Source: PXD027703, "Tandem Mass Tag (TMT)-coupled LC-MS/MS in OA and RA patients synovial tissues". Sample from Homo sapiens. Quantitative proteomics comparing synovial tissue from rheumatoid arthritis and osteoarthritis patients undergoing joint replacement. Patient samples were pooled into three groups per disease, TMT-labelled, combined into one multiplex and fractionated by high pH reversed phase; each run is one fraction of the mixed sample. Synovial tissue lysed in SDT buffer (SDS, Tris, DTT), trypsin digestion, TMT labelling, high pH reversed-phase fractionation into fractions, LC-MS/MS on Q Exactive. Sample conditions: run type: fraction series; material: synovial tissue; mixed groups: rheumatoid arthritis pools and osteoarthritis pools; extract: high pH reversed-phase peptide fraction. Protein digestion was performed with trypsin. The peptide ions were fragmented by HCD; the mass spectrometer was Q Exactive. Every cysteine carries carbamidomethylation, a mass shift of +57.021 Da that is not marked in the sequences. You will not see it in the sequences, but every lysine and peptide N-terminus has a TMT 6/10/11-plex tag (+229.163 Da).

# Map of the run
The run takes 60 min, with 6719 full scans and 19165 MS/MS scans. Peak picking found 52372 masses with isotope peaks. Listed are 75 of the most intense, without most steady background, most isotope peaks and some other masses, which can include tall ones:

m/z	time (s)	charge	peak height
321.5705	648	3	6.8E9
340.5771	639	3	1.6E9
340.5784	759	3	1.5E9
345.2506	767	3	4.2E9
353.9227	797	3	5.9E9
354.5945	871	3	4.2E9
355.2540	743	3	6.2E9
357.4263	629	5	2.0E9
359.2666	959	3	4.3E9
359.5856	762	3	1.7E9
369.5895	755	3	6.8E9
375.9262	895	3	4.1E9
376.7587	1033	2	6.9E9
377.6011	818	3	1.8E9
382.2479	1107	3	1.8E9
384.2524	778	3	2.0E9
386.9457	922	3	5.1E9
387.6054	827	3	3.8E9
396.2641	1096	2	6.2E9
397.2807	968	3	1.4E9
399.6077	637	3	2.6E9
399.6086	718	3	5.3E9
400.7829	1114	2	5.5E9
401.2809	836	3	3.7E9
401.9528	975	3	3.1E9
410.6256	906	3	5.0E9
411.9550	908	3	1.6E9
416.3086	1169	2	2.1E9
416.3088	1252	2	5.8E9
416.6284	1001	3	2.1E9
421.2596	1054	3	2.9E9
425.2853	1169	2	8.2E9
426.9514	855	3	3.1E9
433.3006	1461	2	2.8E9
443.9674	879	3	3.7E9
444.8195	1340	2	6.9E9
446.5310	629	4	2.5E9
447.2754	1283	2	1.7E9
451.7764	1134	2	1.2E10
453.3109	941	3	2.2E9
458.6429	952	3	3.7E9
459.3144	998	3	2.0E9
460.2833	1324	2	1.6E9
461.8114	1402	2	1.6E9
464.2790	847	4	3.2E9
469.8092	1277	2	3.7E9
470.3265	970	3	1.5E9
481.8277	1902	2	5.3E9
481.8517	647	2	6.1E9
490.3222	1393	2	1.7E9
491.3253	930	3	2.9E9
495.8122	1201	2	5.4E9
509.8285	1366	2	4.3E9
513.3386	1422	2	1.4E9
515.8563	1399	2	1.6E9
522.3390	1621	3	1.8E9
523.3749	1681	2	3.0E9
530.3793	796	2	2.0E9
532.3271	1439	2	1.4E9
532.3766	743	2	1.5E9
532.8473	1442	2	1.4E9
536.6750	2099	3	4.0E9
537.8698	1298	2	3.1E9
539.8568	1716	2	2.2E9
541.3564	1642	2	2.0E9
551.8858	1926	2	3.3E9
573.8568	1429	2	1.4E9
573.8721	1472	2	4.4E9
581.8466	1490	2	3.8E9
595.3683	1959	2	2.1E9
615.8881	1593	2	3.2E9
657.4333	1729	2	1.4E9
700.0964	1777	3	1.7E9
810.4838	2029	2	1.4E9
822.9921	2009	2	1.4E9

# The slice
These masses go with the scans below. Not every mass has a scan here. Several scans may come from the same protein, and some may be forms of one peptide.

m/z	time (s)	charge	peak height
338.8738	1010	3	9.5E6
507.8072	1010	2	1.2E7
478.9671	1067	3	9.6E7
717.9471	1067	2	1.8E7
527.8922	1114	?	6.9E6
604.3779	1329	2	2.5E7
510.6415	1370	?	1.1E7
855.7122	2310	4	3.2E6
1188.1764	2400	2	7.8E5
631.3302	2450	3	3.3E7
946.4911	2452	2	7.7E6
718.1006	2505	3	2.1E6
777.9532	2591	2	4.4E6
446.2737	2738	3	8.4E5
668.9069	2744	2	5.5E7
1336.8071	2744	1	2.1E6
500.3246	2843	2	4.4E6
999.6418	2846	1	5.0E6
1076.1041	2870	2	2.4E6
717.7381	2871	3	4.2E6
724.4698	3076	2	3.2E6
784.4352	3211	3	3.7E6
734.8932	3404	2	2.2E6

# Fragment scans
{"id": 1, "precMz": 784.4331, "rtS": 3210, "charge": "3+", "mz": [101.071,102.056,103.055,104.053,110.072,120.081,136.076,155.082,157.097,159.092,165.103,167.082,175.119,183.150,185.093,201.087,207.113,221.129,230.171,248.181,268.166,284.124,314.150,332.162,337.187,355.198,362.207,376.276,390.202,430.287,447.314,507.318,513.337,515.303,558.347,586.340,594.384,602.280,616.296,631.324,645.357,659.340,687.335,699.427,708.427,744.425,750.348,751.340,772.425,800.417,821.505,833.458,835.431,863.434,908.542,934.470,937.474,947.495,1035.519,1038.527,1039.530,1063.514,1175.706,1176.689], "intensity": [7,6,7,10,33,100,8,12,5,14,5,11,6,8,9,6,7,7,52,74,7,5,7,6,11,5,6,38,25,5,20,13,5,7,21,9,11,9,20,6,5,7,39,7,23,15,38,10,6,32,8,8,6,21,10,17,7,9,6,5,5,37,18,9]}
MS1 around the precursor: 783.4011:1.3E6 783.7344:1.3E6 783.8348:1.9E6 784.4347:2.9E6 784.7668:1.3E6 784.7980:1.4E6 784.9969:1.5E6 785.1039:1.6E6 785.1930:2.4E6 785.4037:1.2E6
Sequence: SMMGGGLAEIPGLSINFAK (0.99)
Fragment annotation: Imm-E at 102.056; Imm-M at 104.053; Imm-F at 120.081; intact tag at 230.171; int IPG at 268.166; int PGLS at 355.198; y(1) at 376.276; y(2)-NH3 at 430.287; y(2) at 447.314; y(3) at 594.384; y(4) at 708.427; b(6) at 750.348; y(5) at 821.505; b(7) at 863.434; y(6) at 908.542; b(8) at 934.470; a(9) at 1035.519; b(9) at 1063.514; y(9) at 1175.706

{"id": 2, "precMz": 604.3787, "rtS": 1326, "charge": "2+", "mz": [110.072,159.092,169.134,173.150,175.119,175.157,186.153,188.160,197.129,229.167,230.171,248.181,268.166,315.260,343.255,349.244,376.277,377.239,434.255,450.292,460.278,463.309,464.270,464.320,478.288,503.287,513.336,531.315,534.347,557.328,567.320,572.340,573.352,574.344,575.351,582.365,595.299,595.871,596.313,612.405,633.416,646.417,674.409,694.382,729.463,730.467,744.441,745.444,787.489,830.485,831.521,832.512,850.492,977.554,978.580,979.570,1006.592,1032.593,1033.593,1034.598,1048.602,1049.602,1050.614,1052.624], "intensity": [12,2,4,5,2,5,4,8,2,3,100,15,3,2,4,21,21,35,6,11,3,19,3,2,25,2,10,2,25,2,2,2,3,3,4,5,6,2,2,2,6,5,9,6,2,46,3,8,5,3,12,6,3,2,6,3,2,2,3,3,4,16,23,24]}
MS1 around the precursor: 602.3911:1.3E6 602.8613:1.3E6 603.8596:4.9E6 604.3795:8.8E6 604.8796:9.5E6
Sequence: FTPVASK (0.99)
Fragment annotation: int PV-CO at 169.134; int PV at 197.129; intact tag at 230.171; int PVA at 268.166; a(1) at 349.244; y(1) at 376.277; b(1) at 377.239; a(2) at 450.292; b(2)-H2O at 460.278; y(2) at 463.309; b(2) at 478.288; y(3) at 534.347; b(3)-H2O at 557.328; y(4) at 633.416; a(4) at 646.417; b(4) at 674.409; y(5) at 730.467; b(5) at 745.444; y(6) at 831.521

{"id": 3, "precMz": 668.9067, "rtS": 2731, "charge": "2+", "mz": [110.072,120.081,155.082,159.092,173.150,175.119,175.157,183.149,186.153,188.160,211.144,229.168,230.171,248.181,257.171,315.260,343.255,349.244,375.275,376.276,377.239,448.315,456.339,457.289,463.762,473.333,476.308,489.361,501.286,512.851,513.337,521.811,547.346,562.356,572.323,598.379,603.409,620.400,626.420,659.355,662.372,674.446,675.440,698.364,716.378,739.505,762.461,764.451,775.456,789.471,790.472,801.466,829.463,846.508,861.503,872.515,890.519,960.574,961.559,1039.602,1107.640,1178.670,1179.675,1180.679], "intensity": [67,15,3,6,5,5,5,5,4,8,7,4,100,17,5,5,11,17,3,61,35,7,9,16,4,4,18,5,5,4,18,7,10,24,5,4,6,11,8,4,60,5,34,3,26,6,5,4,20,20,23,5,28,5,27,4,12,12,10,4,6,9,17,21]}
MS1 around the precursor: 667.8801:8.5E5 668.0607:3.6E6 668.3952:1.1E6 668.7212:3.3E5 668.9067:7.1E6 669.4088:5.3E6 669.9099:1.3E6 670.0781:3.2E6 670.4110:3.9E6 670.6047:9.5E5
Sequence: FVADLWK (0.99)
Fragment annotation: Imm-F at 120.081; Imm-W at 159.092; intact tag at 230.171; a(1) at 349.244; y(1) at 376.276; b(1) at 377.239; a(2) at 448.315; b(2) at 476.308; b(3) at 547.346; y(2) at 562.356; b(4) at 662.372; y(3) at 675.440; b(5) at 775.456; y(4) at 790.472; y(5) at 861.503; y(6) at 960.574

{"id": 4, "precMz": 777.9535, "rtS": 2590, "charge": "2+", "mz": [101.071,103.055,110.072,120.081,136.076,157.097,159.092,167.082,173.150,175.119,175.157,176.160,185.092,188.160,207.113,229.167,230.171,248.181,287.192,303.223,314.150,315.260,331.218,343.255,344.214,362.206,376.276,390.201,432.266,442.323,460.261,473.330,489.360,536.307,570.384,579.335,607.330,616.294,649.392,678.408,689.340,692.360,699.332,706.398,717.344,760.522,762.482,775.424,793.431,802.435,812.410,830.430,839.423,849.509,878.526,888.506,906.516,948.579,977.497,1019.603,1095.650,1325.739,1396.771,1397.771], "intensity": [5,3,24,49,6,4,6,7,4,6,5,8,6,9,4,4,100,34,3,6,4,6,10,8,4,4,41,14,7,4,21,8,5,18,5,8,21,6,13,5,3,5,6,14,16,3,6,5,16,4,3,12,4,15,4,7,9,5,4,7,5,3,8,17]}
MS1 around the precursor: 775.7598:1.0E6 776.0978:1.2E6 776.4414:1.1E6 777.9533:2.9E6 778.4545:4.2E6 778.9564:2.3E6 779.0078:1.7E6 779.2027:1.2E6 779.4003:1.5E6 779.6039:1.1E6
Sequence: TEFVSLLCK (0.99)
Fragment annotation: Imm-F at 120.081; intact tag at 230.171; a(1) at 303.223; b(1) at 331.218; y(1) at 376.276; a(2) at 432.266; b(2) at 460.261; y(2) at 536.307; a(3) at 579.335; b(3) at 607.330; y(3) at 649.392; a(4) at 678.408; b(4) at 706.398; y(4) at 762.482; b(5)-H2O at 775.424; b(5) at 793.431; y(5) at 849.509; a(6) at 878.526; b(6)-H2O at 888.506; b(6) at 906.516; y(6) at 948.579; b(7) at 1019.603; y(7) at 1095.650

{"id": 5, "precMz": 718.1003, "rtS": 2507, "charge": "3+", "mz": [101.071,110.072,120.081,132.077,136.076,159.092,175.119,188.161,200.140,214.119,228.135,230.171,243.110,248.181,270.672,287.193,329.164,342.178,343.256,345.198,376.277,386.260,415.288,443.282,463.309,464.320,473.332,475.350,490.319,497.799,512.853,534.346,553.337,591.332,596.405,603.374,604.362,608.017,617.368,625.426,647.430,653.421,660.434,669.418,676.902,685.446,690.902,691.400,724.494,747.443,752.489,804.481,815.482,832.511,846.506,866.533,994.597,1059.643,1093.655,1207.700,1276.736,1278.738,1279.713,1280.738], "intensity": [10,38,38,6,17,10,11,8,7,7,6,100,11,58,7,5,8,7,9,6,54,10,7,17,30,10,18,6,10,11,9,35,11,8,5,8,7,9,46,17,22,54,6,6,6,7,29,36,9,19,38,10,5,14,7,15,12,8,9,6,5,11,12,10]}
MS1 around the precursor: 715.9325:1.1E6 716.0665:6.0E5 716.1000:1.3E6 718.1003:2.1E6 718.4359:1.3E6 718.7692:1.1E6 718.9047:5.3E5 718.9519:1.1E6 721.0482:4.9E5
Sequence: GVGPLVNQVNINALASK (0.99)
Fragment annotation: Imm-Q at 101.071; intact tag at 230.171; b(1) at 287.193; int VNQ at 342.178; y(1) at 376.277; b(2) at 386.260; a(3) at 415.288; b(3) at 443.282; y(2) at 463.309; y(3) at 534.346; a(5) at 625.426; y(4) at 647.430; b(5) at 653.421; a(6) at 724.494; b(6) at 752.489; y(6)-NH3 at 815.482; y(6) at 832.511; y(14)-H2O(2+) at 846.506; b(7) at 866.533; b(8) at 994.597; y(8) at 1059.643; b(9) at 1093.655; b(10) at 1207.700

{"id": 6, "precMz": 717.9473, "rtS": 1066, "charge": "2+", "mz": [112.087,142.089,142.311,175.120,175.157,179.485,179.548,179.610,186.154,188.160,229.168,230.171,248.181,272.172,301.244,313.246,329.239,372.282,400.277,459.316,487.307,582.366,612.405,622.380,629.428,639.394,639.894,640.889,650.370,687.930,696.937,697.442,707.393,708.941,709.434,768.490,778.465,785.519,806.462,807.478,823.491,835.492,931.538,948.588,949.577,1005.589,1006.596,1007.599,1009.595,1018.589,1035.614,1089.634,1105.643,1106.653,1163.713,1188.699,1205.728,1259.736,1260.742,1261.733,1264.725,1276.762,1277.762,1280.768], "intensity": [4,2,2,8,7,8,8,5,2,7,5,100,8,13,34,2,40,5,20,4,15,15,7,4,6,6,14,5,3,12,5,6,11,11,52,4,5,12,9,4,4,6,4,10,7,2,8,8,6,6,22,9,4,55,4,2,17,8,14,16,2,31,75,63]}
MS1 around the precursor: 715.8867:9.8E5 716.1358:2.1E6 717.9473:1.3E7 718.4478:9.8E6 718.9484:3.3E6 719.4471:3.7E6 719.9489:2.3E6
Sequence: VASYGVKPR (0.99)
Fragment annotation: Imm-R-NH3 at 112.087; y(1) at 175.120; intact tag at 230.171; y(2) at 272.172; a(1) at 301.244; b(1) at 329.239; a(2) at 372.282; b(2) at 400.277; a(3) at 459.316; b(3) at 487.307; b(7)(2+) at 582.366; y(3)-NH3 at 612.405; b(8)-NH3(2+) at 622.380; y(3) at 629.428; b(4) at 650.370; b(5) at 707.393; precursor-H2O(2+) at 708.941; precursor-NH3(2+) at 709.434; y(5)-NH3 at 768.490; a(6) at 778.465; y(5) at 785.519; b(6) at 806.462; y(6) at 948.588; y(7)-NH3 at 1018.589; y(7) at 1035.614; y(8)-NH3 at 1089.634; y(8) at 1106.653; b(7) at 1163.713

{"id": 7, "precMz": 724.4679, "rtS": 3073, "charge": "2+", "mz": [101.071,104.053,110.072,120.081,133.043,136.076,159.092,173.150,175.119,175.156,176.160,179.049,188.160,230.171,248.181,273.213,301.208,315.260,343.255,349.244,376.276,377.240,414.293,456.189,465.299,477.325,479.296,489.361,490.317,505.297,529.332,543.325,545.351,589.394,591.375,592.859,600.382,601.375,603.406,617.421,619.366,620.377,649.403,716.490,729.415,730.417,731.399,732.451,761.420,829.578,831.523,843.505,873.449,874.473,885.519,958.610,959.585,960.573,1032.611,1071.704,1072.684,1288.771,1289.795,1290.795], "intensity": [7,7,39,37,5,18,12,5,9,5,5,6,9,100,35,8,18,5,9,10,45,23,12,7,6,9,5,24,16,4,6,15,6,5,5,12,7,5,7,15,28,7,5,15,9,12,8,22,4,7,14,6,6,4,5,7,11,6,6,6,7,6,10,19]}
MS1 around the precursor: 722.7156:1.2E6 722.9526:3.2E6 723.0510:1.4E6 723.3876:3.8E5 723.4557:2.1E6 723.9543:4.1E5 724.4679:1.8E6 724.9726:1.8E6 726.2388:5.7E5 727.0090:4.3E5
Sequence: FLELVQLK (0.99)
Fragment annotation: Imm-Q at 101.071; Imm-F at 120.081; intact tag at 230.171; a(1) at 349.244; y(1) at 376.276; b(1) at 377.240; y(2) at 489.361; b(2) at 490.317; a(3) at 591.375; y(3) at 617.421; b(3) at 619.366; y(4) at 716.490; b(4) at 732.451; y(5) at 829.578; b(5) at 831.523; y(6) at 958.610; b(6) at 959.585; y(7) at 1071.704

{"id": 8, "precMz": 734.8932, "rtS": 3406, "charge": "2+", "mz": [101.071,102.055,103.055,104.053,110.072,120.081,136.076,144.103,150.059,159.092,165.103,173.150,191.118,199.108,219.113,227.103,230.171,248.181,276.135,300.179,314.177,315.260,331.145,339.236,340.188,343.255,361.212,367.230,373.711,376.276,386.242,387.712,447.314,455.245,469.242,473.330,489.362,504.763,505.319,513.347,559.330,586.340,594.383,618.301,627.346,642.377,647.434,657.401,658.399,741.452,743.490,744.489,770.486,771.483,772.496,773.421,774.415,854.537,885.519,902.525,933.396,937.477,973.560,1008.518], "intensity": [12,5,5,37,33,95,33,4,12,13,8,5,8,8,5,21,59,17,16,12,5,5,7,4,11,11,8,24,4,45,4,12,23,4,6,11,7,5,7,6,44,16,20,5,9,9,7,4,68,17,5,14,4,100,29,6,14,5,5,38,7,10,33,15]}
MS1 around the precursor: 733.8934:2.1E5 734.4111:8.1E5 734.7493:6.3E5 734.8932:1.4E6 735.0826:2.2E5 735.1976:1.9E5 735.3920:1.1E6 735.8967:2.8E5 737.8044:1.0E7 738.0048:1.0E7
Sequence: ITDVIMAFQAM (0.99)
Fragment annotation: Imm-Q at 101.071; Imm-M at 104.053; Imm-F at 120.081; y(1) at 150.059; int AF-CO at 191.118; int AF at 219.113; intact tag at 230.171; int FQ at 276.135; a(1) at 315.260; y(3)-H2O at 331.145; b(1) at 343.255; b(3) at 559.330; b(4) at 658.399; a(5) at 743.490; b(5) at 771.483; b(6) at 902.525; b(7) at 973.560

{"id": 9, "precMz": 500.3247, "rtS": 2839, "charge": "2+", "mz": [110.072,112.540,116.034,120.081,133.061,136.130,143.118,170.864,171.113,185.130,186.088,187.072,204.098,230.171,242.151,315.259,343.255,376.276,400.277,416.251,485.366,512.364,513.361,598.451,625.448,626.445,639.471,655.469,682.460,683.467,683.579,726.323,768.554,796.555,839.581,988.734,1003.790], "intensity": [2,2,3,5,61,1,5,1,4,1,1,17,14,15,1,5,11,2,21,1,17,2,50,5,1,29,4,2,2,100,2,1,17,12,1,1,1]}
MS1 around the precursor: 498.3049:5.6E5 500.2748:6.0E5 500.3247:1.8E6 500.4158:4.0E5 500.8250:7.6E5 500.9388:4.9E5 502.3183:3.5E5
Sequence: LGLLGLAN (0.99)
Fragment annotation: y(1)-NH3 at 116.034; y(1) at 133.061; int GL-CO at 143.118; int GL at 171.113; int LA at 185.130; y(2)-H2O at 186.088; y(2)-NH3 at 187.072; y(2) at 204.098; intact tag at 230.171; int GLA at 242.151; a(1) at 315.259; b(1) at 343.255; b(2) at 400.277; a(3) at 485.366; b(3) at 513.361; a(4) at 598.451; b(4) at 626.445; a(5) at 655.469; b(5) at 683.467; a(6) at 768.554; b(6) at 796.555

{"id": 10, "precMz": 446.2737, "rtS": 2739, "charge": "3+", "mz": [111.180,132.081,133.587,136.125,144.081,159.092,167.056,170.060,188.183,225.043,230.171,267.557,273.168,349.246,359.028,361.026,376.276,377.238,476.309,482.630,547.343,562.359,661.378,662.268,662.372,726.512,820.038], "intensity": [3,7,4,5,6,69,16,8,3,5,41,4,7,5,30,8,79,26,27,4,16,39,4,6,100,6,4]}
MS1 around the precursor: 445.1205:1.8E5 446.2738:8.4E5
The same neutral mass as scan 3, in a different charge state and at about the same time. Recurring here: scan 3's b(1), b(2), b(3), b(4), y(1) and y(2).
Sequence: FVADLWK (0.98)
Fragment annotation: Imm-W at 159.092; intact tag at 230.171; y(2)-NH3(2+) at 273.168; a(1) at 349.246; y(1) at 376.276; b(1) at 377.238; b(2) at 476.309; b(3) at 547.343; y(2) at 562.359; b(4) at 662.372

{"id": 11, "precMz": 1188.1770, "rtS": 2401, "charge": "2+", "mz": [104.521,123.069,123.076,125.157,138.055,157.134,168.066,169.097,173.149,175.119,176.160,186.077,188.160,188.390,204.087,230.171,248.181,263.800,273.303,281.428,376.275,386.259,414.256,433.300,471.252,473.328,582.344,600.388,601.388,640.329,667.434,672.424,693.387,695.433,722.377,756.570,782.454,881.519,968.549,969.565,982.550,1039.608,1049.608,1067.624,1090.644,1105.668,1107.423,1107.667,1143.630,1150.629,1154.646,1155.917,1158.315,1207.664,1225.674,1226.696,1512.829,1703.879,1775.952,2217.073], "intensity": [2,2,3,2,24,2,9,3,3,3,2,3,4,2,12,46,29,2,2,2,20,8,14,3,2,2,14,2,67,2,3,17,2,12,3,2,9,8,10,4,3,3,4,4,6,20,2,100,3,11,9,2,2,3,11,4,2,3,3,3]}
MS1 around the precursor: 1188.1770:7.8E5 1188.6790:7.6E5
Sequence: PSPAISVSVSAPAFYAPQK (0.99)
Fragment annotation: intact tag at 230.171; y(1) at 376.275; a(2) at 386.259; b(2) at 414.256; b(4) at 582.344; y(3) at 601.388; a(5) at 667.434; y(4) at 672.424; b(5) at 695.433; b(6) at 782.454; b(7) at 881.519; b(8) at 968.549; y(6) at 982.550; b(9)-H2O at 1049.608; b(9) at 1067.624; y(8) at 1150.629; b(10) at 1154.646; b(11)-H2O at 1207.664; b(11) at 1225.674; b(15) at 1703.879; y(15)-H2O at 1775.952

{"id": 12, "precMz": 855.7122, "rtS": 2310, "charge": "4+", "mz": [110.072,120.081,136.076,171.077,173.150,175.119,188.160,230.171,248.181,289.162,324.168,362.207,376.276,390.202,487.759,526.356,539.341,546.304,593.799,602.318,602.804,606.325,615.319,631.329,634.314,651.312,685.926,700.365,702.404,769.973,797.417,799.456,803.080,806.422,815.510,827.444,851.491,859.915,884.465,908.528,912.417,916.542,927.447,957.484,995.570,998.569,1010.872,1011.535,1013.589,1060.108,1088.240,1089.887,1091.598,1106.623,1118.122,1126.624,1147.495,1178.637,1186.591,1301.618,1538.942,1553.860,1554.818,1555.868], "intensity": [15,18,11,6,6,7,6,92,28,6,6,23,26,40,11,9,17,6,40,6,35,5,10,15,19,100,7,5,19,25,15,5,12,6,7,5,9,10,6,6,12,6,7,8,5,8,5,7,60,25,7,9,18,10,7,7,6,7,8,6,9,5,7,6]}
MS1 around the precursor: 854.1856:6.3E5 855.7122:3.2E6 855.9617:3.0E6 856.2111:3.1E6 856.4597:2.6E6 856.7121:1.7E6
Sequence: CPFPSRPDN[Deamidated]GFVNYPAKPTLYYK (0.99)
Fragment annotation: Imm-F at 120.081; Imm-Y at 136.076; intact tag at 230.171; a(1) at 362.207; y(1) at 376.276; b(1) at 390.202; b(6)(2+) at 487.759; int PAK at 526.356; y(2) at 539.341; b(8)(2+) at 593.799; a(3) at 606.325; b(9)(2+) at 651.312; y(7)(2+) at 685.926; y(3) at 702.404; y(9)(2+) at 769.973; b(17)(3+) at 803.080; b(13)(2+) at 859.915; y(11)(2+) at 908.528; y(5) at 916.542; b(6)-NH3 at 957.484; y(6)-H2O at 995.570; y(22)(3+) at 1010.872; y(6) at 1013.589; y(14)(2+) at 1060.108; b(8) at 1186.591; b(9) at 1301.618; y(9) at 1538.942

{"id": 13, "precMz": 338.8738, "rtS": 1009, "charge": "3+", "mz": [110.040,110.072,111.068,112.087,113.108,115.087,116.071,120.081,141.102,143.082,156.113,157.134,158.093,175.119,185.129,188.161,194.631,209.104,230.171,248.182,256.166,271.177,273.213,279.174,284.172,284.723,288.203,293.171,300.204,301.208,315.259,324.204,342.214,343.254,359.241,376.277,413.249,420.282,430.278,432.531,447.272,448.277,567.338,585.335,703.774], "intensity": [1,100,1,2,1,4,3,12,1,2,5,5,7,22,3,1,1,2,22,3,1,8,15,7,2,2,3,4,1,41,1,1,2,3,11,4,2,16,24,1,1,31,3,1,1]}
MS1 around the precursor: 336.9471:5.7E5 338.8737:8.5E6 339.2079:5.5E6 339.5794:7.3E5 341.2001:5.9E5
Sequence: AFHAALR (0.99)
Fragment annotation: Imm-H at 110.072; Imm-R-NH3 at 112.087; int AA-CO at 115.087; Imm-F at 120.081; int AA at 143.082; int AL-CO at 157.134; y(1)-NH3 at 158.093; y(1) at 175.119; int AL at 185.129; int HA at 209.104; intact tag at 230.171; int AAL at 256.166; y(2)-NH3 at 271.177; a(1) at 273.213; y(5)(2+) at 284.172; y(2) at 288.203; b(3)(2+) at 293.171; b(1) at 301.208; y(3)-NH3 at 342.214; y(3) at 359.241; y(4)-NH3 at 413.249; a(2) at 420.282; y(4) at 430.278; b(2) at 448.277; y(5) at 567.338; b(3) at 585.335

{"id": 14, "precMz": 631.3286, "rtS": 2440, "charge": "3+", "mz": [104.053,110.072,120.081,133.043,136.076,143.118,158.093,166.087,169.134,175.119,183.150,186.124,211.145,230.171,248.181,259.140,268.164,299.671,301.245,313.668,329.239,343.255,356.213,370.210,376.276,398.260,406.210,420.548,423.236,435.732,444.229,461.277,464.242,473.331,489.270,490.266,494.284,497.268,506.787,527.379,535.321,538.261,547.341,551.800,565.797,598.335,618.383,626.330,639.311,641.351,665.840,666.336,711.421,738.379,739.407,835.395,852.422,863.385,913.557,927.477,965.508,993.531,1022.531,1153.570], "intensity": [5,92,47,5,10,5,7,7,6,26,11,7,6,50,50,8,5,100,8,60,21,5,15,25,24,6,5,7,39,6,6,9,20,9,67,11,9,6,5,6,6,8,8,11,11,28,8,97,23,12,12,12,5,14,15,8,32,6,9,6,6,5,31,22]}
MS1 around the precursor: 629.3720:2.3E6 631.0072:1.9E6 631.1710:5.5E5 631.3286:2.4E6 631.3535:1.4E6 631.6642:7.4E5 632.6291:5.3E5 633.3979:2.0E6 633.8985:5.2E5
Sequence: VCHLMGINVTDFTR (0.99)
Fragment annotation: Imm-M at 104.053; Imm-H at 110.072; Imm-F at 120.081; Imm-C(cam) at 133.043; y(1)-NH3 at 158.093; y(1) at 175.119; intact tag at 230.171; y(2)-NH3 at 259.140; a(1) at 301.245; b(3)(2+) at 313.668; b(1) at 329.239; b(4)(2+) at 370.210; y(3)-NH3 at 406.210; y(3) at 423.236; b(5)(2+) at 435.732; a(2) at 461.277; b(6)(2+) at 464.242; b(2) at 489.270; y(4) at 538.261; a(3) at 598.335; b(3) at 626.330; y(5) at 639.311; a(4) at 711.421; y(6) at 738.379; b(4) at 739.407; y(7)-NH3 at 835.395; y(7) at 852.422; b(6) at 927.477; y(8) at 965.508; y(9) at 1022.531; y(10) at 1153.570

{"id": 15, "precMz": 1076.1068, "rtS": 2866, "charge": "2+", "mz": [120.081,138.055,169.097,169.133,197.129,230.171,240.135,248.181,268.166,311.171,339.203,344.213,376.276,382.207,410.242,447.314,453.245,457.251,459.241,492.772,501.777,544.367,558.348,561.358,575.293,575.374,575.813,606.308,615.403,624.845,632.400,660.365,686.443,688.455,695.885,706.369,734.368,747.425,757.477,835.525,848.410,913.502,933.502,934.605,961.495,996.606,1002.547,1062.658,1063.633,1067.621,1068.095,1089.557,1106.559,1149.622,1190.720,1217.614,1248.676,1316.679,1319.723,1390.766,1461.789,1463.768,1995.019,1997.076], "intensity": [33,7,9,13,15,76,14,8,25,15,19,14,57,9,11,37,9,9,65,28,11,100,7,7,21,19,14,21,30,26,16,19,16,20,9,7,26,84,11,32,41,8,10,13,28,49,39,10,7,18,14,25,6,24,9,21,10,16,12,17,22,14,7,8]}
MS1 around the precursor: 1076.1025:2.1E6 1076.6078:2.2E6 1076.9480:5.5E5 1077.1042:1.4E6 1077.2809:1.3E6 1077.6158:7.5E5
Sequence: NDFQNLQQVFLQAK (0.99)
Fragment annotation: Imm-F at 120.081; intact tag at 230.171; b(1) at 344.213; y(1) at 376.276; y(2) at 447.314; b(2) at 459.241; y(3)-NH3 at 558.348; y(3) at 575.374; b(3) at 606.308; y(4) at 688.455; a(4) at 706.369; b(4) at 734.368; y(5) at 835.525; b(5) at 848.410; a(6) at 933.502; b(6) at 961.495; y(7) at 1062.658; b(7) at 1089.557; y(8) at 1190.720; b(8) at 1217.614; b(9) at 1316.679

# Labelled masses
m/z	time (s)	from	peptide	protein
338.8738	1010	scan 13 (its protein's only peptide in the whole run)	AFHAALR	ARPC5L (rests on one peptide)
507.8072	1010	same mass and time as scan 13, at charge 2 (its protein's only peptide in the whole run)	AFHAALR	ARPC5L (rests on one peptide)
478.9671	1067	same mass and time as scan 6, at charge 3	VASYGVKPR	CFB
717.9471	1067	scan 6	VASYGVKPR	CFB
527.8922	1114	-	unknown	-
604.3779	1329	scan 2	FTPVASK	ZYX
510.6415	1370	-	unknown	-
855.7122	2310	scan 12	CPFPSRPDN[Deamidated]GFVNYPAKPTLYYK	APOH
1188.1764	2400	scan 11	PSPAISVSVSAPAFYAPQK	ZYX
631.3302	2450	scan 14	VCHLMGINVTDFTR	MYH11
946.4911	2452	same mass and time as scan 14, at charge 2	VCHLMGINVTDFTR	MYH11
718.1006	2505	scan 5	GVGPLVNQVNINALASK	CFB
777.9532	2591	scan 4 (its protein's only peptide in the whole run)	TEFVSLLCK	MYO1F (rests on one peptide)
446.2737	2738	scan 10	FVADLWK	MYH11
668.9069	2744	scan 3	FVADLWK	MYH11
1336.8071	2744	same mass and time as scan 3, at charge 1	FVADLWK	MYH11
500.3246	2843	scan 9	LGLLGLAN	HSD17B4
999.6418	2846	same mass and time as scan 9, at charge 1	LGLLGLAN	HSD17B4
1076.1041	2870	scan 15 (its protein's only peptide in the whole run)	NDFQNLQQVFLQAK	COLEC12 (rests on one peptide)
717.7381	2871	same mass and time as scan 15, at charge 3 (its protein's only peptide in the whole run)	NDFQNLQQVFLQAK	COLEC12 (rests on one peptide)
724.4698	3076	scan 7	FLELVQLK	PIK3R4
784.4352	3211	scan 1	SMMGGGLAEIPGLSINFAK	HSD17B4
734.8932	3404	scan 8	ITDVIMAFQAM	MYH11

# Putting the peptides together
- Scans 1 and 9: 2 peptides of Peroxisomal multifunctional enzyme type 2 (HSD17B4, P51659). These scans cover residues 169-176 and 385-403 of its 736 residues.
- Scans 2 and 11: 2 peptides of Zyxin (ZYX, Q15942). These scans cover residues 6-24 and 273-279 of its 572 residues.
- Scans 3, 8, 10 and 14: 3 peptides of Myosin-11 (MYH11, P35749). These scans cover residues 381-394, 614-620 and 786-796 of its 1972 residues.
- Scans 5 and 6: 2 peptides of Complement factor B (CFB, P00751). These scans cover residues 300-308 and 429-445 of its 764 residues.